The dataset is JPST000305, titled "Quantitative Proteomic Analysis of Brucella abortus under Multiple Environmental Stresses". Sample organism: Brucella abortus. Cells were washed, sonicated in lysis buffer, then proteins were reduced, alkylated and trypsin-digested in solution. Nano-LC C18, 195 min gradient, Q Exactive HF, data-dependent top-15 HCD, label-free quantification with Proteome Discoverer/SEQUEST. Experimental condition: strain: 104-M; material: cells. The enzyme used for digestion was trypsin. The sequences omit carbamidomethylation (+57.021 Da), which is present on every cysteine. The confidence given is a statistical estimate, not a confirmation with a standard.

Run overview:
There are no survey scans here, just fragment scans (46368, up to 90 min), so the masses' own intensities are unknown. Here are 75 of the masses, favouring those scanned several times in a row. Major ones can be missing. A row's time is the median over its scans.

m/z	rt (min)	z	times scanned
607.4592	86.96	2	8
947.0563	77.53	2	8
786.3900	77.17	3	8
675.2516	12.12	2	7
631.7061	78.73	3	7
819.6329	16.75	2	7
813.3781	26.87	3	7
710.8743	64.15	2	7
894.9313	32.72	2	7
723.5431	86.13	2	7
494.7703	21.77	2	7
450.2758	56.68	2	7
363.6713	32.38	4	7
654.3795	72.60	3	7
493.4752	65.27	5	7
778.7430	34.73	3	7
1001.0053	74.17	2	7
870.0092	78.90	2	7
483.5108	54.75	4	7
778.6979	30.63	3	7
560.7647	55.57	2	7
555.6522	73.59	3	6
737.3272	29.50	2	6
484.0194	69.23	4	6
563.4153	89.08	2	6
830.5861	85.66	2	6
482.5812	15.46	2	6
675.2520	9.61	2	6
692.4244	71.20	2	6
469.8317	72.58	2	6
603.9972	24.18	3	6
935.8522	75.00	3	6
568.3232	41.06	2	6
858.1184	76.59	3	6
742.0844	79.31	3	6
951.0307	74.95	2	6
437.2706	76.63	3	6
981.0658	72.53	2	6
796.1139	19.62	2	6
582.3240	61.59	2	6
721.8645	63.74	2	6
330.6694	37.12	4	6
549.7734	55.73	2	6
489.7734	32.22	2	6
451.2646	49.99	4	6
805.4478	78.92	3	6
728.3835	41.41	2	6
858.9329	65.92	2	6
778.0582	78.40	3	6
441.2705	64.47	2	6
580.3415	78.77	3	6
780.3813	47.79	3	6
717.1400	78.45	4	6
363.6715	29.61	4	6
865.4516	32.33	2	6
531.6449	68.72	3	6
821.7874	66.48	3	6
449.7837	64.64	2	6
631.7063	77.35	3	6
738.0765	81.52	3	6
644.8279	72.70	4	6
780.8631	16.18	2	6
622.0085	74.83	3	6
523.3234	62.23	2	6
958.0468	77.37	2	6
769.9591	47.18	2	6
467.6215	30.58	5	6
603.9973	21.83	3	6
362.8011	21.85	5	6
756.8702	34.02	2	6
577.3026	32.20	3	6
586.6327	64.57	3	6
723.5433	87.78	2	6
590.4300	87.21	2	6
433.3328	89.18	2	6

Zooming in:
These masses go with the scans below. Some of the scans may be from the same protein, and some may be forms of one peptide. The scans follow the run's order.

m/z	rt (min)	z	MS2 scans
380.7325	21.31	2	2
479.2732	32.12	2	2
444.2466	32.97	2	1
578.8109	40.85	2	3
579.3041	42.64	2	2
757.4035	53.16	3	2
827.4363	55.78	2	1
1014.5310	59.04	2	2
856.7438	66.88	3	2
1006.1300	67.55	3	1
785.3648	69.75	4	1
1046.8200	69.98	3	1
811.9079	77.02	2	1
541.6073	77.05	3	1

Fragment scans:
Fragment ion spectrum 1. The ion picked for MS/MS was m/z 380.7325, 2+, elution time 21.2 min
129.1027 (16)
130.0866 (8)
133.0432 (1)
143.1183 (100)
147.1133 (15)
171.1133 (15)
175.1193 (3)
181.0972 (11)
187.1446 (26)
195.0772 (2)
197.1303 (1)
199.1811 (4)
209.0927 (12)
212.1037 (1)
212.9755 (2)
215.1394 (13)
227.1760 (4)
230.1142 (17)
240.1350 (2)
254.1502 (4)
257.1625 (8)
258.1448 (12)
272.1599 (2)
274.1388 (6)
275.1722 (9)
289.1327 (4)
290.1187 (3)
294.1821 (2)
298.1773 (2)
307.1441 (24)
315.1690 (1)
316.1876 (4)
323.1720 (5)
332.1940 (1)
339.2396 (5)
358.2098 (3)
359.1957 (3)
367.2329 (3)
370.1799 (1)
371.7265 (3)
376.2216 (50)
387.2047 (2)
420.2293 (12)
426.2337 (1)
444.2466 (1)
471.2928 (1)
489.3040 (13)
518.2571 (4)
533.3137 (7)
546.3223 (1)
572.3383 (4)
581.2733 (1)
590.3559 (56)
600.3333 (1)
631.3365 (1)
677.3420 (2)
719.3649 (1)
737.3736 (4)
Candidate: GITITQK
Confidence: 0.99
Other candidates: none close
Protein: Xaa-Pro dipeptidyl-peptidase-like domain-containing protein (BruAb1_0938, Q57DI2)
Identified fragments:
129.1027 (16) = y1-H2O
130.0866 (8) = y1-NH3
133.0432 (1) = n/a
143.1183 (100) = a2
147.1133 (15) = y1
171.1133 (15) = b2
175.1193 (3) = n/a
181.0972 (11) = n/a
187.1446 (26) = internal-IT-CO
195.0772 (2) = n/a
197.1303 (1) = internal-IT-H2O
199.1811 (4) = n/a
209.0927 (12) = n/a
212.1037 (1) = internal-TQ-H2O
212.9755 (2) = n/a
215.1394 (13) = internal-IT
227.1760 (4) = n/a
230.1142 (17) = internal-TQ
240.1350 (2) = n/a
254.1502 (4) = b3-H2O
257.1625 (8) = y2-H2O
258.1448 (12) = y2-NH3
272.1599 (2) = b3
274.1388 (6) = n/a
275.1722 (9) = y2
289.1327 (4) = n/a
290.1187 (3) = n/a
294.1821 (2) = n/a
298.1773 (2) = internal-TIT-H2O
307.1441 (24) = n/a
315.1690 (1) = n/a
316.1876 (4) = internal-TIT
323.1720 (5) = n/a
332.1940 (1) = n/a
339.2396 (5) = n/a
358.2098 (3) = y3-H2O
359.1957 (3) = y3-NH3
367.2329 (3) = b4-H2O
370.1799 (1) = n/a
371.7265 (3) = prec-H2O 2+
376.2216 (50) = y3
387.2047 (2) = n/a
420.2293 (12) = n/a
426.2337 (1) = n/a
444.2466 (1) = internal-TITQ
471.2928 (1) = y4-H2O
489.3040 (13) = y4
518.2571 (4) = n/a
533.3137 (7) = n/a
546.3223 (1) = n/a
572.3383 (4) = y5-H2O
581.2733 (1) = n/a
590.3559 (56) = y5
600.3333 (1) = n/a
631.3365 (1) = n/a
677.3420 (2) = n/a
719.3649 (1) = n/a
737.3736 (4) = n/a

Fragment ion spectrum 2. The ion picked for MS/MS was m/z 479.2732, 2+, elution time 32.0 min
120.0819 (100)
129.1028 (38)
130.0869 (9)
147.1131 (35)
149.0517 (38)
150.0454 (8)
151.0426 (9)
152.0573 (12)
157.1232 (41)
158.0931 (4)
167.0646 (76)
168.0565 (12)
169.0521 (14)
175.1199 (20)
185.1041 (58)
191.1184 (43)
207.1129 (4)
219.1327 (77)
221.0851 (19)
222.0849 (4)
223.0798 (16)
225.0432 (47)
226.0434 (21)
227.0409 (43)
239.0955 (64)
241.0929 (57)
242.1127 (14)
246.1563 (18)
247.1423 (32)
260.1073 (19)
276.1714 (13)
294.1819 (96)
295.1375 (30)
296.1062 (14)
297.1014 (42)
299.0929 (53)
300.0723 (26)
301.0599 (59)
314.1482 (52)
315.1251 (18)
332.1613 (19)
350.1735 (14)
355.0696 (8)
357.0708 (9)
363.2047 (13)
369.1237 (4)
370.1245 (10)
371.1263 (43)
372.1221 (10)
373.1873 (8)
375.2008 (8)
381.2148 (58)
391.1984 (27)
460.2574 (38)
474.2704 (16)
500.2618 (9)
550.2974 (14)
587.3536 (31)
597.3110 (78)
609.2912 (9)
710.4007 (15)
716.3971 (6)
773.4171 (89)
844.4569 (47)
Candidate: LAGELVEAR
Confidence: 0.99
Other candidates: none close
Protein: Xaa-Pro dipeptidyl-peptidase-like domain-containing protein (BruAb1_0938, Q57DI2)
Identified fragments:
120.0819 (100) = n/a
129.1028 (38) = n/a
130.0869 (9) = n/a
147.1131 (35) = n/a
149.0517 (38) = n/a
150.0454 (8) = n/a
151.0426 (9) = n/a
152.0573 (12) = n/a
157.1232 (41) = n/a
158.0931 (4) = y1-NH3
167.0646 (76) = n/a
168.0565 (12) = n/a
169.0521 (14) = n/a
175.1199 (20) = y1
185.1041 (58) = n/a
191.1184 (43) = n/a
207.1129 (4) = n/a
219.1327 (77) = n/a
221.0851 (19) = n/a
222.0849 (4) = n/a
223.0798 (16) = n/a
225.0432 (47) = n/a
226.0434 (21) = n/a
227.0409 (43) = n/a
239.0955 (64) = n/a
241.0929 (57) = n/a
242.1127 (14) = n/a
246.1563 (18) = y2
247.1423 (32) = n/a
260.1073 (19) = n/a
276.1714 (13) = n/a
294.1819 (96) = y5 2+
295.1375 (30) = n/a
296.1062 (14) = n/a
297.1014 (42) = n/a
299.0929 (53) = n/a
300.0723 (26) = n/a
301.0599 (59) = n/a
314.1482 (52) = n/a
315.1251 (18) = n/a
332.1613 (19) = n/a
350.1735 (14) = n/a
355.0696 (8) = n/a
357.0708 (9) = n/a
363.2047 (13) = n/a
369.1237 (4) = n/a
370.1245 (10) = n/a
371.1263 (43) = n/a
372.1221 (10) = n/a
373.1873 (8) = n/a
375.2008 (8) = y3
381.2148 (58) = n/a
391.1984 (27) = n/a
460.2574 (38) = n/a
474.2704 (16) = y4
500.2618 (9) = n/a
550.2974 (14) = n/a
587.3536 (31) = y5
597.3110 (78) = n/a
609.2912 (9) = n/a
710.4007 (15) = n/a
716.3971 (6) = y6
773.4171 (89) = y7
844.4569 (47) = y8

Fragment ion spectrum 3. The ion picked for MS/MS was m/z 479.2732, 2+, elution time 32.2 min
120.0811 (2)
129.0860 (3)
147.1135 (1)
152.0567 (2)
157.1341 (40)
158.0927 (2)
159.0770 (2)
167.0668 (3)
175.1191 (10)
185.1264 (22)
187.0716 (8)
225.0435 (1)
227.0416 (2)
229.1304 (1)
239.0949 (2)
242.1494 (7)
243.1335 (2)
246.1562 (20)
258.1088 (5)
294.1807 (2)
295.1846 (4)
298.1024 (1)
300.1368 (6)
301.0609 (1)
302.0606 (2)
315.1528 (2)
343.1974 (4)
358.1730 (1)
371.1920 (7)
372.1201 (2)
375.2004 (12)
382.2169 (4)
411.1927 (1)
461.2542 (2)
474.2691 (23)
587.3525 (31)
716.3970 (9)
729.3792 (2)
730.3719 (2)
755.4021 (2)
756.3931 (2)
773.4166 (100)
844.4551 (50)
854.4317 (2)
Same precursor as scan 2 and at about the same time. Recurring here: that scan's y2, y3, y4, y5, y5 2+, y6, y7 and y8.
Candidate: LAGELVEAR
Confidence: 0.99
Other candidates: none close
Protein: Xaa-Pro dipeptidyl-peptidase-like domain-containing protein (BruAb1_0938, Q57DI2)
Identified fragments:
120.0811 (2) = n/a
129.0860 (3) = n/a
147.1135 (1) = n/a
152.0567 (2) = n/a
157.1341 (40) = a2
158.0927 (2) = y1-NH3
159.0770 (2) = internal-GE-CO
167.0668 (3) = n/a
175.1191 (10) = y1
185.1264 (22) = b2
187.0716 (8) = internal-GE
225.0435 (1) = n/a
227.0416 (2) = n/a
229.1304 (1) = y2-NH3
239.0949 (2) = n/a
242.1494 (7) = b3
243.1335 (2) = internal-EL
246.1562 (20) = y2
258.1088 (5) = internal-AGE
294.1807 (2) = y5 2+
295.1846 (4) = n/a
298.1024 (1) = n/a
300.1368 (6) = n/a
301.0609 (1) = n/a
302.0606 (2) = n/a
315.1528 (2) = n/a
343.1974 (4) = a4
358.1730 (1) = y3-NH3
371.1920 (7) = b4
372.1201 (2) = n/a
375.2004 (12) = y3
382.2169 (4) = n/a
411.1927 (1) = n/a
461.2542 (2) = n/a
474.2691 (23) = y4
587.3525 (31) = y5
716.3970 (9) = y6
729.3792 (2) = n/a
730.3719 (2) = n/a
755.4021 (2) = y7-H2O
756.3931 (2) = y7-NH3
773.4166 (100) = y7
844.4551 (50) = y8
854.4317 (2) = n/a

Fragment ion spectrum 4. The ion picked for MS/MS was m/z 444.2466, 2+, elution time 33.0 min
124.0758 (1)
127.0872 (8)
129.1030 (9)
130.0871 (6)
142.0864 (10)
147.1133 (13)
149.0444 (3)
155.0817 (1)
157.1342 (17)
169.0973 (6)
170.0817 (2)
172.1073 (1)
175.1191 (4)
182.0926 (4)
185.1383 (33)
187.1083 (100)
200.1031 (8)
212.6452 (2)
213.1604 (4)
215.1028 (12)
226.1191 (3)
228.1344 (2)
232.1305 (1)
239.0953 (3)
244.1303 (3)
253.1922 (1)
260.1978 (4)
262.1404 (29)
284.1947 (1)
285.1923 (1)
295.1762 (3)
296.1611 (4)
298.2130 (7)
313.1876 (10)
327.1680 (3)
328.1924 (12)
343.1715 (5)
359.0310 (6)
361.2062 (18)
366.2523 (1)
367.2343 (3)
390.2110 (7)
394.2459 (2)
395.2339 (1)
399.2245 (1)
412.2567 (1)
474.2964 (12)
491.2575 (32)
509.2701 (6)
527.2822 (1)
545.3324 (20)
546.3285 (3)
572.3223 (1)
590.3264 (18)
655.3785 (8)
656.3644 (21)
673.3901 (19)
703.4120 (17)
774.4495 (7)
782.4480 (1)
Candidate: DVQALVDK
Confidence: 0.99
Other candidates: none close
Protein: Xaa-Pro dipeptidyl-peptidase-like domain-containing protein (BruAb1_0938, Q57DI2)
Identified fragments:
124.0758 (1) = n/a
127.0872 (8) = n/a
129.1030 (9) = y1-H2O
130.0871 (6) = y1-NH3
142.0864 (10) = n/a
147.1133 (13) = y1
149.0444 (3) = n/a
155.0817 (1) = n/a
157.1342 (17) = n/a
169.0973 (6) = n/a
170.0817 (2) = n/a
172.1073 (1) = internal-QA-CO
175.1191 (4) = n/a
182.0926 (4) = n/a
185.1383 (33) = n/a
187.1083 (100) = a2
200.1031 (8) = internal-QA
212.6452 (2) = n/a
213.1604 (4) = internal-LV
215.1028 (12) = b2
226.1191 (3) = n/a
228.1344 (2) = internal-VQ
232.1305 (1) = n/a
239.0953 (3) = n/a
244.1303 (3) = y2-H2O
253.1922 (1) = n/a
260.1978 (4) = n/a
262.1404 (29) = y2
284.1947 (1) = n/a
285.1923 (1) = n/a
295.1762 (3) = n/a
296.1611 (4) = n/a
298.2130 (7) = n/a
313.1876 (10) = internal-QAL
327.1680 (3) = n/a
328.1924 (12) = y6-H2O 2+
343.1715 (5) = n/a
359.0310 (6) = n/a
361.2062 (18) = y3
366.2523 (1) = n/a
367.2343 (3) = n/a
390.2110 (7) = n/a
394.2459 (2) = n/a
395.2339 (1) = n/a
399.2245 (1) = internal-ALVD
412.2567 (1) = internal-VQAL
474.2964 (12) = y4
491.2575 (32) = n/a
509.2701 (6) = b5-H2O
527.2822 (1) = b5
545.3324 (20) = y5
546.3285 (3) = n/a
572.3223 (1) = n/a
590.3264 (18) = n/a
655.3785 (8) = y6-H2O
656.3644 (21) = y6-NH3
673.3901 (19) = y6
703.4120 (17) = n/a
774.4495 (7) = n/a
782.4480 (1) = n/a

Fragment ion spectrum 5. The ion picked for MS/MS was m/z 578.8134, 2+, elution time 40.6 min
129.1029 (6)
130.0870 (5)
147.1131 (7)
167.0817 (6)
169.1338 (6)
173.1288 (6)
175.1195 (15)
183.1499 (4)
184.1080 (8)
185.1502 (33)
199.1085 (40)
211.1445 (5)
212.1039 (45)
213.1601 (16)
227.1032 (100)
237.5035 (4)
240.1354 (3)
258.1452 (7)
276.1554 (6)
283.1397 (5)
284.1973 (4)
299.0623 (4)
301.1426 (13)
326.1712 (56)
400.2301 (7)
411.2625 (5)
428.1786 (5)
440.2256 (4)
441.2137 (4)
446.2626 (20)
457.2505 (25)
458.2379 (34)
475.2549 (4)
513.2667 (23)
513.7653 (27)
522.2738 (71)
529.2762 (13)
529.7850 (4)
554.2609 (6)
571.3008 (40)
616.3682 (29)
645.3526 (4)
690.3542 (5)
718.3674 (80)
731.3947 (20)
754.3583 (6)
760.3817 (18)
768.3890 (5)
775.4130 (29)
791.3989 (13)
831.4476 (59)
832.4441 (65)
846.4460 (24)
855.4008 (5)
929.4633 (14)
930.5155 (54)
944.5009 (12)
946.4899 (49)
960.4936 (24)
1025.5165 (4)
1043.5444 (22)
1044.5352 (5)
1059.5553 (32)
Candidate: PEVIFNGPAGR
Confidence: 0.99
Other candidates: none close
Protein: Xaa-Pro dipeptidyl-peptidase-like domain-containing protein (BruAb1_0938, Q57DI2)
Identified fragments:
129.1029 (6) = n/a
130.0870 (5) = n/a
147.1131 (7) = n/a
167.0817 (6) = n/a
169.1338 (6) = n/a
173.1288 (6) = n/a
175.1195 (15) = y1
183.1499 (4) = n/a
184.1080 (8) = n/a
185.1502 (33) = n/a
199.1085 (40) = a2
211.1445 (5) = n/a
212.1039 (45) = n/a
213.1601 (16) = internal-VI
227.1032 (100) = b2
237.5035 (4) = n/a
240.1354 (3) = n/a
258.1452 (7) = n/a
276.1554 (6) = n/a
283.1397 (5) = internal-GPAG
284.1973 (4) = n/a
299.0623 (4) = n/a
301.1426 (13) = n/a
326.1712 (56) = b3
400.2301 (7) = y4
411.2625 (5) = n/a
428.1786 (5) = n/a
440.2256 (4) = y5-NH3
441.2137 (4) = n/a
446.2626 (20) = n/a
457.2505 (25) = y5
458.2379 (34) = n/a
475.2549 (4) = n/a
513.2667 (23) = n/a
513.7653 (27) = n/a
522.2738 (71) = n/a
529.2762 (13) = n/a
529.7850 (4) = n/a
554.2609 (6) = y6-NH3
571.3008 (40) = y6
616.3682 (29) = n/a
645.3526 (4) = n/a
690.3542 (5) = n/a
718.3674 (80) = y7
731.3947 (20) = n/a
754.3583 (6) = n/a
760.3817 (18) = n/a
768.3890 (5) = n/a
775.4130 (29) = n/a
791.3989 (13) = n/a
831.4476 (59) = y8
832.4441 (65) = n/a
846.4460 (24) = n/a
855.4008 (5) = n/a
929.4633 (14) = n/a
930.5155 (54) = y9
944.5009 (12) = n/a
946.4899 (49) = n/a
960.4936 (24) = n/a
1025.5165 (4) = n/a
1043.5444 (22) = n/a
1044.5352 (5) = n/a
1059.5553 (32) = y10
Apparently also in the isolation window: IPNTDGLGLEK (2+), giving 147.1131 is y1; 211.1445 is b2; 276.1554 is y2; 446.2626 is y4; 616.3682 is y6; 731.3947 is y7; 768.3890 is b8; 832.4441 is y8; 946.4899 is y9; 1043.5444 is y10

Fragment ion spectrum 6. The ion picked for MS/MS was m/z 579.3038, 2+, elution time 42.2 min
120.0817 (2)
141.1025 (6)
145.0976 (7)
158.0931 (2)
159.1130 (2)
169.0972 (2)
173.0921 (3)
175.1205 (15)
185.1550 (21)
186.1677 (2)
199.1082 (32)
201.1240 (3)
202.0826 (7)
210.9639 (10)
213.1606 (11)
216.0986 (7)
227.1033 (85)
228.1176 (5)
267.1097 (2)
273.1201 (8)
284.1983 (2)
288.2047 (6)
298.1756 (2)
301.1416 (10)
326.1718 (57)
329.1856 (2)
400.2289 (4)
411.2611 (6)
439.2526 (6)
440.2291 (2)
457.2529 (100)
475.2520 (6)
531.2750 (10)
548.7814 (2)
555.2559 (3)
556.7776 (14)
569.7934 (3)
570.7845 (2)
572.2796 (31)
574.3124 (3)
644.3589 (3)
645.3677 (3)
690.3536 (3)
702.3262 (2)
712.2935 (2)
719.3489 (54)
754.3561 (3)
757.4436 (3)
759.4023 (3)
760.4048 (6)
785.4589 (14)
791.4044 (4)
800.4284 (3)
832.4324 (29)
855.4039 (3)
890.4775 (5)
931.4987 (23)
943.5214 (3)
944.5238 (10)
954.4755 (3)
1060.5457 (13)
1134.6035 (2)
Relative to scan 5, this peptide measures about 0.98 Da heavier. Shared peaks include that scan's b2, b3, y1, y4 and y5. Shifted by that mass: scan 5's y6 to 572.2796, y7 to 719.3489, y8 to 832.4324, y9 to 931.4987, y10 to 1060.5457.
Candidate: PEVIFN(deam)GPAGR
Confidence: 0.99
Other candidates: none close
Protein: Xaa-Pro dipeptidyl-peptidase-like domain-containing protein (BruAb1_0938, Q57DI2)
Identified fragments:
120.0817 (2) = imm F
141.1025 (6) = internal-PA-CO
145.0976 (7) = n/a
158.0931 (2) = y1-NH3
159.1130 (2) = n/a
169.0972 (2) = internal-PA
173.0921 (3) = n/a
175.1205 (15) = y1
185.1550 (21) = n/a
186.1677 (2) = n/a
199.1082 (32) = a2
201.1240 (3) = n/a
202.0826 (7) = n/a
210.9639 (10) = n/a
213.1606 (11) = internal-VI
216.0986 (7) = n/a
227.1033 (85) = b2
228.1176 (5) = n/a
267.1097 (2) = n/a
273.1201 (8) = n/a
284.1983 (2) = n/a
288.2047 (6) = n/a
298.1756 (2) = a3
301.1416 (10) = n/a
326.1718 (57) = b3
329.1856 (2) = n/a
400.2289 (4) = y4
411.2611 (6) = a4
439.2526 (6) = b4
440.2291 (2) = y5-NH3
457.2529 (100) = y5
475.2520 (6) = n/a
531.2750 (10) = n/a
548.7814 (2) = n/a
555.2559 (3) = y6-NH3
556.7776 (14) = n/a
569.7934 (3) = n/a
570.7845 (2) = prec-NH3 2+
572.2796 (31) = y6
574.3124 (3) = n/a
644.3589 (3) = n/a
645.3677 (3) = n/a
690.3536 (3) = n/a
702.3262 (2) = y7-NH3
712.2935 (2) = n/a
719.3489 (54) = y7
754.3561 (3) = n/a
757.4436 (3) = n/a
759.4023 (3) = n/a
760.4048 (6) = n/a
785.4589 (14) = n/a
791.4044 (4) = n/a
800.4284 (3) = n/a
832.4324 (29) = y8
855.4039 (3) = n/a
890.4775 (5) = n/a
931.4987 (23) = y9
943.5214 (3) = n/a
944.5238 (10) = n/a
954.4755 (3) = n/a
1060.5457 (13) = y10
1134.6035 (2) = n/a

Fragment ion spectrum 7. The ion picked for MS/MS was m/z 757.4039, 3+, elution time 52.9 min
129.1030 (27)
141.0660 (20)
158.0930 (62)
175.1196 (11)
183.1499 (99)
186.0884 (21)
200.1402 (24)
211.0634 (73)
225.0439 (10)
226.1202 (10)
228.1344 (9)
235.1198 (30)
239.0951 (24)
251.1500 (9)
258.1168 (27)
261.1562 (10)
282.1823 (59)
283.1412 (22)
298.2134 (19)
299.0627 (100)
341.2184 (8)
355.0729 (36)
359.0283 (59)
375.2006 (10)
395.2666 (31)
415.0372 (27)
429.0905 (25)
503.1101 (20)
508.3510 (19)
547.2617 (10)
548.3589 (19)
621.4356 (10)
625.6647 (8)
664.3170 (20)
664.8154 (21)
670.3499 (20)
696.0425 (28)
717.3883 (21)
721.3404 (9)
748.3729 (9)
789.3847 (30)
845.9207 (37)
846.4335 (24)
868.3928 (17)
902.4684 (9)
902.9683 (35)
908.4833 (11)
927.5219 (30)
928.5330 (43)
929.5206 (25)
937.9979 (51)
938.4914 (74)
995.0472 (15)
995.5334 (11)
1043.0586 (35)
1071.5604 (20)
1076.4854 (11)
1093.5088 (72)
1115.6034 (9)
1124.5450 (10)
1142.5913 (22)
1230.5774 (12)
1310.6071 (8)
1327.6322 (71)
Candidate: NAPIALILHPHPQFGGTMNNK
Confidence: 0.99
Other candidates: none close
Protein: Xaa-Pro dipeptidyl-peptidase-like domain-containing protein (BruAb1_0938, Q57DI2)
Identified fragments:
129.1030 (27) = y1-H2O
141.0660 (20) = n/a
158.0930 (62) = a2
175.1196 (11) = n/a
183.1499 (99) = n/a
186.0884 (21) = b2
200.1402 (24) = n/a
211.0634 (73) = n/a
225.0439 (10) = n/a
226.1202 (10) = n/a
228.1344 (9) = n/a
235.1198 (30) = n/a
239.0951 (24) = n/a
251.1500 (9) = n/a
258.1168 (27) = n/a
261.1562 (10) = y2
282.1823 (59) = internal-API
283.1412 (22) = b3
298.2134 (19) = internal-IAL
299.0627 (100) = n/a
341.2184 (8) = n/a
355.0729 (36) = n/a
359.0283 (59) = n/a
375.2006 (10) = y3
395.2666 (31) = internal-PIAL
415.0372 (27) = n/a
429.0905 (25) = n/a
503.1101 (20) = n/a
508.3510 (19) = internal-PIALI
547.2617 (10) = y10 2+
548.3589 (19) = n/a
621.4356 (10) = internal-PIALIL
625.6647 (8) = n/a
664.3170 (20) = y6
664.8154 (21) = n/a
670.3499 (20) = n/a
696.0425 (28) = n/a
717.3883 (21) = n/a
721.3404 (9) = y7
748.3729 (9) = n/a
789.3847 (30) = y14 2+
845.9207 (37) = y15 2+
846.4335 (24) = n/a
868.3928 (17) = y8
902.4684 (9) = y16 2+
902.9683 (35) = n/a
908.4833 (11) = n/a
927.5219 (30) = n/a
928.5330 (43) = n/a
929.5206 (25) = n/a
937.9979 (51) = y17 2+
938.4914 (74) = y17 2+ isotope
995.0472 (15) = n/a
995.5334 (11) = n/a
1043.0586 (35) = y19 2+
1071.5604 (20) = n/a
1076.4854 (11) = y10-NH3
1093.5088 (72) = y10
1115.6034 (9) = n/a
1124.5450 (10) = n/a
1142.5913 (22) = n/a
1230.5774 (12) = y11
1310.6071 (8) = y12-NH3
1327.6322 (71) = y12

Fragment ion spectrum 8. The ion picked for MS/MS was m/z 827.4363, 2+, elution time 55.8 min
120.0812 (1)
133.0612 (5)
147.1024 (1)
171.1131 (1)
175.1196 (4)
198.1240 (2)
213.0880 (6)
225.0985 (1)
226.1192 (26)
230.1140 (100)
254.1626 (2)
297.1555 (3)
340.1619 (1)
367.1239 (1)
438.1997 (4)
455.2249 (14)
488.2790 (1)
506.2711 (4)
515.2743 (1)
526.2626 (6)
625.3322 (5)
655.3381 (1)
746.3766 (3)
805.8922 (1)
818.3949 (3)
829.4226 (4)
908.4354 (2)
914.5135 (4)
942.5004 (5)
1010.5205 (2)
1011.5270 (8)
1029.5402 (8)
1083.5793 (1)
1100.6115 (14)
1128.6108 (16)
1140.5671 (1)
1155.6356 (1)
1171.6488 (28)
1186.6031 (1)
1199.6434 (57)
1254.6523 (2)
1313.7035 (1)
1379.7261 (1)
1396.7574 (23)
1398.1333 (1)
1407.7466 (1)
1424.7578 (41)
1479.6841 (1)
Candidate: RPEIEGFISVAPQPN
Confidence: 0.99
Other candidates: none close
Protein: Xaa-Pro dipeptidyl-peptidase-like domain-containing protein (BruAb1_0938, Q57DI2)
Identified fragments:
120.0812 (1) = imm F
133.0612 (5) = y1
147.1024 (1) = n/a
171.1131 (1) = internal-VA
175.1196 (4) = n/a
198.1240 (2) = internal-PQ-CO
213.0880 (6) = y2-NH3
225.0985 (1) = n/a
226.1192 (26) = internal-PQ
230.1140 (100) = y2
254.1626 (2) = b2
297.1555 (3) = internal-APQ
340.1619 (1) = y3-H2O
367.1239 (1) = n/a
438.1997 (4) = y4-NH3
455.2249 (14) = y4
488.2790 (1) = n/a
506.2711 (4) = b9-H2O 2+
515.2743 (1) = b9 2+
526.2626 (6) = y5
625.3322 (5) = b5
655.3381 (1) = n/a
746.3766 (3) = n/a
805.8922 (1) = n/a
818.3949 (3) = n/a
829.4226 (4) = b7
908.4354 (2) = n/a
914.5135 (4) = a8
942.5004 (5) = b8
1010.5205 (2) = n/a
1011.5270 (8) = b9-H2O
1029.5402 (8) = b9
1083.5793 (1) = n/a
1100.6115 (14) = a10
1128.6108 (16) = b10
1140.5671 (1) = y11-H2O
1155.6356 (1) = n/a
1171.6488 (28) = a11
1186.6031 (1) = n/a
1199.6434 (57) = b11
1254.6523 (2) = y12-NH3
1313.7035 (1) = n/a
1379.7261 (1) = n/a
1396.7574 (23) = a13
1398.1333 (1) = n/a
1407.7466 (1) = n/a
1424.7578 (41) = b13
1479.6841 (1) = n/a

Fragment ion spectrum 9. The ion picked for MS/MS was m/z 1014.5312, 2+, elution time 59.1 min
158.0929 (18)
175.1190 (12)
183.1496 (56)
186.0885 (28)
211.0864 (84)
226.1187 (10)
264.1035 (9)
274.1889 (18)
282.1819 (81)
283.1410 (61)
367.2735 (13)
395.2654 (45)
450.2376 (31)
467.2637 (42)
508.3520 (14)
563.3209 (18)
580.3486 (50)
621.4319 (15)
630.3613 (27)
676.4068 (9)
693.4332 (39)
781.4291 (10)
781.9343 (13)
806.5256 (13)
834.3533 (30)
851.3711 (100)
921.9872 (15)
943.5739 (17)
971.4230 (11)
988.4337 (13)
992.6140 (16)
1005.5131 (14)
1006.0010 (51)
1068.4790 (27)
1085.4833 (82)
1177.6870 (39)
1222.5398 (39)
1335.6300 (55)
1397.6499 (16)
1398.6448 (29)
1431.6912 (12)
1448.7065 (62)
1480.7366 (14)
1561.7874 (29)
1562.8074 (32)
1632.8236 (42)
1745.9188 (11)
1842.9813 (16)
Relative to scan 7, this peptide measures about 242.14 Da lighter. Recurring here: scan 7's b2 and b3. Moved by the same mass, divided by the ion's charge: that scan's y10 to 851.3711 (y8 here), y11 to 988.4337 (y9 here), y12 to 1085.4833 (y10 here), y19 2+ to 921.9872 (y17 2+ here).
Candidate: NAPIALILHPHPQFGGTMN
Confidence: 0.99
Other candidates: none close
Protein: Xaa-Pro dipeptidyl-peptidase-like domain-containing protein (BruAb1_0938, Q57DI2)
Identified fragments:
158.0929 (18) = a2
175.1190 (12) = n/a
183.1496 (56) = n/a
186.0885 (28) = b2
211.0864 (84) = n/a
226.1187 (10) = internal-PQ
264.1035 (9) = y2
274.1889 (18) = n/a
282.1819 (81) = internal-API
283.1410 (61) = b3
367.2735 (13) = n/a
395.2654 (45) = internal-PIAL
450.2376 (31) = b5-NH3
467.2637 (42) = b5
508.3520 (14) = internal-PIALI
563.3209 (18) = b6-NH3
580.3486 (50) = b6
621.4319 (15) = internal-PIALIL
630.3613 (27) = n/a
676.4068 (9) = b7-NH3
693.4332 (39) = b7
781.4291 (10) = n/a
781.9343 (13) = n/a
806.5256 (13) = b8
834.3533 (30) = y8-NH3
851.3711 (100) = y8
921.9872 (15) = y17 2+
943.5739 (17) = b9
971.4230 (11) = y9-NH3
988.4337 (13) = y9
992.6140 (16) = n/a
1005.5131 (14) = prec-H2O 2+
1006.0010 (51) = prec-NH3 2+
1068.4790 (27) = n/a
1085.4833 (82) = y10
1177.6870 (39) = b11
1222.5398 (39) = y11
1335.6300 (55) = y12
1397.6499 (16) = n/a
1398.6448 (29) = n/a
1431.6912 (12) = y13-NH3
1448.7065 (62) = y13
1480.7366 (14) = n/a
1561.7874 (29) = y14
1562.8074 (32) = n/a
1632.8236 (42) = y15
1745.9188 (11) = y16
1842.9813 (16) = y17

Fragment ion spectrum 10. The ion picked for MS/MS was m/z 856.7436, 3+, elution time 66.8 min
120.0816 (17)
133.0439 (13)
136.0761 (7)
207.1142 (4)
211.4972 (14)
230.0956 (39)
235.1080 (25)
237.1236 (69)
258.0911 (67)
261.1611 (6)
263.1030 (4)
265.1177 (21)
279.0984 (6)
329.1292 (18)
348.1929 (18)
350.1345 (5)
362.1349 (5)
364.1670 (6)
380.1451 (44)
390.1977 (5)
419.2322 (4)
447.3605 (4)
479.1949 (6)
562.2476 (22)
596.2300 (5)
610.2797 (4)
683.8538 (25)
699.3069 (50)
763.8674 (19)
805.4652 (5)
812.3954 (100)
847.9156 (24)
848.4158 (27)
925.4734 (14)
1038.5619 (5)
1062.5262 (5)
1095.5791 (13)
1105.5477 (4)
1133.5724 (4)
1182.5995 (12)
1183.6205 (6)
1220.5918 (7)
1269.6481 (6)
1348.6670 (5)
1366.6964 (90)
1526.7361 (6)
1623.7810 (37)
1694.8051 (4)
Candidate: TYDFSFLAPCPSSGLIIHGDQDK
Confidence: 0.99
Other candidates: none close
Protein: Xaa-Pro dipeptidyl-peptidase-like domain-containing protein (BruAb1_0938, Q57DI2)
Identified fragments:
120.0816 (17) = imm F
133.0439 (13) = imm C(cam)
136.0761 (7) = imm Y
207.1142 (4) = internal-FS-CO
211.4972 (14) = n/a
230.0956 (39) = internal-PC-CO
235.1080 (25) = internal-FS
237.1236 (69) = a2
258.0911 (67) = internal-PC
261.1611 (6) = internal-FL
263.1030 (4) = internal-DF
265.1177 (21) = b2
279.0984 (6) = internal-YD
329.1292 (18) = internal-APC
348.1929 (18) = internal-SFL
350.1345 (5) = internal-DFS
362.1349 (5) = b3-H2O
364.1670 (6) = n/a
380.1451 (44) = b3
390.1977 (5) = y3
419.2322 (4) = internal-SFLA
447.3605 (4) = n/a
479.1949 (6) = n/a
562.2476 (22) = y5
596.2300 (5) = b5-H2O
610.2797 (4) = n/a
683.8538 (25) = y13 2+
699.3069 (50) = y6
763.8674 (19) = y14 2+
805.4652 (5) = n/a
812.3954 (100) = y7
847.9156 (24) = y16 2+
848.4158 (27) = y16 2+ isotope
925.4734 (14) = y8
1038.5619 (5) = y9
1062.5262 (5) = n/a
1095.5791 (13) = y10
1105.5477 (4) = n/a
1133.5724 (4) = n/a
1182.5995 (12) = y11
1183.6205 (6) = n/a
1220.5918 (7) = n/a
1269.6481 (6) = y12
1348.6670 (5) = y13-H2O
1366.6964 (90) = y13
1526.7361 (6) = y14
1623.7810 (37) = y15
1694.8051 (4) = y16

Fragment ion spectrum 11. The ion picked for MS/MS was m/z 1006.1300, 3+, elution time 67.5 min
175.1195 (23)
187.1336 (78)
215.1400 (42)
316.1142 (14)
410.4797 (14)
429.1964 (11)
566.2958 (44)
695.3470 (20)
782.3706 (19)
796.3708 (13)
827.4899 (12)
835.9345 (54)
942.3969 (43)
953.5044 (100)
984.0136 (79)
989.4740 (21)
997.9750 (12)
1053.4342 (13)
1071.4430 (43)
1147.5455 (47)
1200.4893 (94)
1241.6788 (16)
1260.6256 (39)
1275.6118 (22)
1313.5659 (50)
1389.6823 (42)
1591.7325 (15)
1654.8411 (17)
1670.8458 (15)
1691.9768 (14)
Candidate: TIASANHFFTGQGEELIEECSEYLDR
Confidence: 0.90
Other candidates: none close
Protein: Xaa-Pro dipeptidyl-peptidase-like domain-containing protein (BruAb1_0938, Q57DI2)
Identified fragments:
175.1195 (23) = y1
187.1336 (78) = n/a
215.1400 (42) = b2
316.1142 (14) = internal-GEE
410.4797 (14) = n/a
429.1964 (11) = internal-GEEL
566.2958 (44) = y4
695.3470 (20) = b7
782.3706 (19) = y6
796.3708 (13) = n/a
827.4899 (12) = n/a
835.9345 (54) = n/a
942.3969 (43) = y7
953.5044 (100) = n/a
984.0136 (79) = n/a
989.4740 (21) = b9
997.9750 (12) = n/a
1053.4342 (13) = y8-H2O
1071.4430 (43) = y8
1147.5455 (47) = b11
1200.4893 (94) = y9
1241.6788 (16) = n/a
1260.6256 (39) = n/a
1275.6118 (22) = b12
1313.5659 (50) = y10
1389.6823 (42) = n/a
1591.7325 (15) = n/a
1654.8411 (17) = n/a
1670.8458 (15) = n/a
1691.9768 (14) = n/a

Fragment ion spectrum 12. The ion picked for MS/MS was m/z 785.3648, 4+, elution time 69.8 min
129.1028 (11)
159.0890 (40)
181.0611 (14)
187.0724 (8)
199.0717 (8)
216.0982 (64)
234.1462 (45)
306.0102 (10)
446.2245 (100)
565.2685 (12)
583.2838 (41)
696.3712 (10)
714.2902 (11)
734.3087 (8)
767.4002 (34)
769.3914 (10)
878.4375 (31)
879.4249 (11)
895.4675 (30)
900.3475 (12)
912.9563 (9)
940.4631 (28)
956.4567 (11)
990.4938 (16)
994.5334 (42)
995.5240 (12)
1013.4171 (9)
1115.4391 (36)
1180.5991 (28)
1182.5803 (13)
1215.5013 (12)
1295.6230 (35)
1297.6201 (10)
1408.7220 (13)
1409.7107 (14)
Candidate: SQGEFDHGAGELSDAASALDWVQALHPDSK
Confidence: 0.90
Other candidates: none close
Protein: Xaa-Pro dipeptidyl-peptidase-like domain-containing protein (BruAb1_0938, Q57DI2)
Identified fragments:
129.1028 (11) = y1-H2O
159.0890 (40) = imm W
181.0611 (14) = n/a
187.0724 (8) = internal-GE
199.0717 (8) = b2-NH3
216.0982 (64) = b2
234.1462 (45) = y2
306.0102 (10) = n/a
446.2245 (100) = y4
565.2685 (12) = y5-H2O
583.2838 (41) = y5
696.3712 (10) = y6
714.2902 (11) = n/a
734.3087 (8) = n/a
767.4002 (34) = y7
769.3914 (10) = n/a
878.4375 (31) = y8-NH3
879.4249 (11) = n/a
895.4675 (30) = y8
900.3475 (12) = n/a
912.9563 (9) = n/a
940.4631 (28) = n/a
956.4567 (11) = n/a
990.4938 (16) = n/a
994.5334 (42) = y9
995.5240 (12) = n/a
1013.4171 (9) = n/a
1115.4391 (36) = b11
1180.5991 (28) = y10
1182.5803 (13) = n/a
1215.5013 (12) = n/a
1295.6230 (35) = y11
1297.6201 (10) = n/a
1408.7220 (13) = y12
1409.7107 (14) = n/a

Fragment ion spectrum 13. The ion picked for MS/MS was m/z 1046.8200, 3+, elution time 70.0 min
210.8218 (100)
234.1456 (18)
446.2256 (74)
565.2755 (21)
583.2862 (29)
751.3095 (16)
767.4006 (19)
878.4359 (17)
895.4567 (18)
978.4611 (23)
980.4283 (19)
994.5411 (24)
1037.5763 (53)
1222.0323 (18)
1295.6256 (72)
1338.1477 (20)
The same neutral mass as scan 12, in a different charge state and at about the same time. The peaks in common include that scan's y2, y4, y5, y7, y8, y9 and y11.
Candidate: SQGEFDHGAGELSDAASALDWVQALHPDSK
Confidence: 0.90
Other candidates: none close
Protein: Xaa-Pro dipeptidyl-peptidase-like domain-containing protein (BruAb1_0938, Q57DI2)
Identified fragments:
210.8218 (100) = n/a
234.1456 (18) = y2
446.2256 (74) = y4
565.2755 (21) = y5-H2O
583.2862 (29) = y5
751.3095 (16) = b15 2+
767.4006 (19) = y7
878.4359 (17) = y8-NH3
895.4567 (18) = y8
978.4611 (23) = n/a
980.4283 (19) = n/a
994.5411 (24) = y9
1037.5763 (53) = n/a
1222.0323 (18) = b24 2+
1295.6256 (72) = y11
1338.1477 (20) = n/a

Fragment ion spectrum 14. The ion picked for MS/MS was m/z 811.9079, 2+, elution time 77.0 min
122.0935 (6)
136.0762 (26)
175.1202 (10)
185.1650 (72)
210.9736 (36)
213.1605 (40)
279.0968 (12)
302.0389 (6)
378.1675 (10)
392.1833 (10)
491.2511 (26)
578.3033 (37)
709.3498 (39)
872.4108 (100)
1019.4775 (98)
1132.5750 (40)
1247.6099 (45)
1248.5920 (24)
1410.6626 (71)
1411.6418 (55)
Candidate: IVYDLFYMFQQR
Confidence: 0.99
Other candidates: none close
Protein: Xaa-Pro dipeptidyl-peptidase-like domain-containing protein (BruAb1_0938, Q57DI2)
Identified fragments:
122.0935 (6) = n/a
136.0762 (26) = imm Y
175.1202 (10) = y1
185.1650 (72) = a2
210.9736 (36) = n/a
213.1605 (40) = b2
279.0968 (12) = internal-YD
302.0389 (6) = n/a
378.1675 (10) = internal-VYD
392.1833 (10) = internal-YDL
491.2511 (26) = b4
578.3033 (37) = y4
709.3498 (39) = y5
872.4108 (100) = y6
1019.4775 (98) = y7
1132.5750 (40) = y8
1247.6099 (45) = y9
1248.5920 (24) = n/a
1410.6626 (71) = y10
1411.6418 (55) = n/a

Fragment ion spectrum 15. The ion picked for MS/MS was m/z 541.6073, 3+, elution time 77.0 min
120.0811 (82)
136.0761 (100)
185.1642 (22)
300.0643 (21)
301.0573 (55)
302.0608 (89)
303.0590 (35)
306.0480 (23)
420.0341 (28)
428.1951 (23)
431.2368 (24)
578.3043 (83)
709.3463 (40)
Candidate: IVYDLFYMFQQR
Confidence: 0.90
Other candidates: none close
Protein: Xaa-Pro dipeptidyl-peptidase-like domain-containing protein (BruAb1_0938, Q57DI2)
Identified fragments:
120.0811 (82) = imm F
136.0761 (100) = imm Y
185.1642 (22) = a2
300.0643 (21) = n/a
301.0573 (55) = n/a
302.0608 (89) = n/a
303.0590 (35) = n/a
306.0480 (23) = n/a
420.0341 (28) = n/a
428.1951 (23) = y6-NH3 2+
431.2368 (24) = y3
578.3043 (83) = y4
709.3463 (40) = y5

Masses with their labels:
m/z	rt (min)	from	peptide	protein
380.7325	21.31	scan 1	GITITQK	Xaa-Pro dipeptidyl-peptidase-like domain-containing protein (Q57DI2)
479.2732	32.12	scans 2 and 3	LAGELVEAR	Xaa-Pro dipeptidyl-peptidase-like domain-containing protein (Q57DI2)
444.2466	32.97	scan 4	DVQALVDK	Xaa-Pro dipeptidyl-peptidase-like domain-containing protein (Q57DI2)
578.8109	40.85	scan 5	PEVIFNGPAGR	Xaa-Pro dipeptidyl-peptidase-like domain-containing protein (Q57DI2)
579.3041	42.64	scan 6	PEVIFN(deam)GPAGR	Xaa-Pro dipeptidyl-peptidase-like domain-containing protein (Q57DI2)
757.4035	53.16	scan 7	NAPIALILHPHPQFGGTMNNK	Xaa-Pro dipeptidyl-peptidase-like domain-containing protein (Q57DI2)
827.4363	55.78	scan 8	RPEIEGFISVAPQPN	Xaa-Pro dipeptidyl-peptidase-like domain-containing protein (Q57DI2)
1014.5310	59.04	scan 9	NAPIALILHPHPQFGGTMN	Xaa-Pro dipeptidyl-peptidase-like domain-containing protein (Q57DI2)
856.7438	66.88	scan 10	TYDFSFLAPCPSSGLIIHGDQDK	Xaa-Pro dipeptidyl-peptidase-like domain-containing protein (Q57DI2)
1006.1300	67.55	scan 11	TIASANHFFTGQGEELIEECSEYLDR	Xaa-Pro dipeptidyl-peptidase-like domain-containing protein (Q57DI2)
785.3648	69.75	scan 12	SQGEFDHGAGELSDAASALDWVQALHPDSK	Xaa-Pro dipeptidyl-peptidase-like domain-containing protein (Q57DI2)
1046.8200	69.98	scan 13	SQGEFDHGAGELSDAASALDWVQALHPDSK	Xaa-Pro dipeptidyl-peptidase-like domain-containing protein (Q57DI2)
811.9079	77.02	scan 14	IVYDLFYMFQQR	Xaa-Pro dipeptidyl-peptidase-like domain-containing protein (Q57DI2)
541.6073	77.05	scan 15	IVYDLFYMFQQR	Xaa-Pro dipeptidyl-peptidase-like domain-containing protein (Q57DI2)

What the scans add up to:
- Scans 1, 2, 3, 4, 5, 6, 7, 8, 9, 10, 11, 12, 13, 14 and 15: 11 peptides of Xaa-Pro dipeptidyl-peptidase-like domain-containing protein (BruAb1_0938, Q57DI2). These scans cover residues 2-12, 24-56, 71-100, 121-158, 164-171, 177-209 and 211-219 of its 224 residues.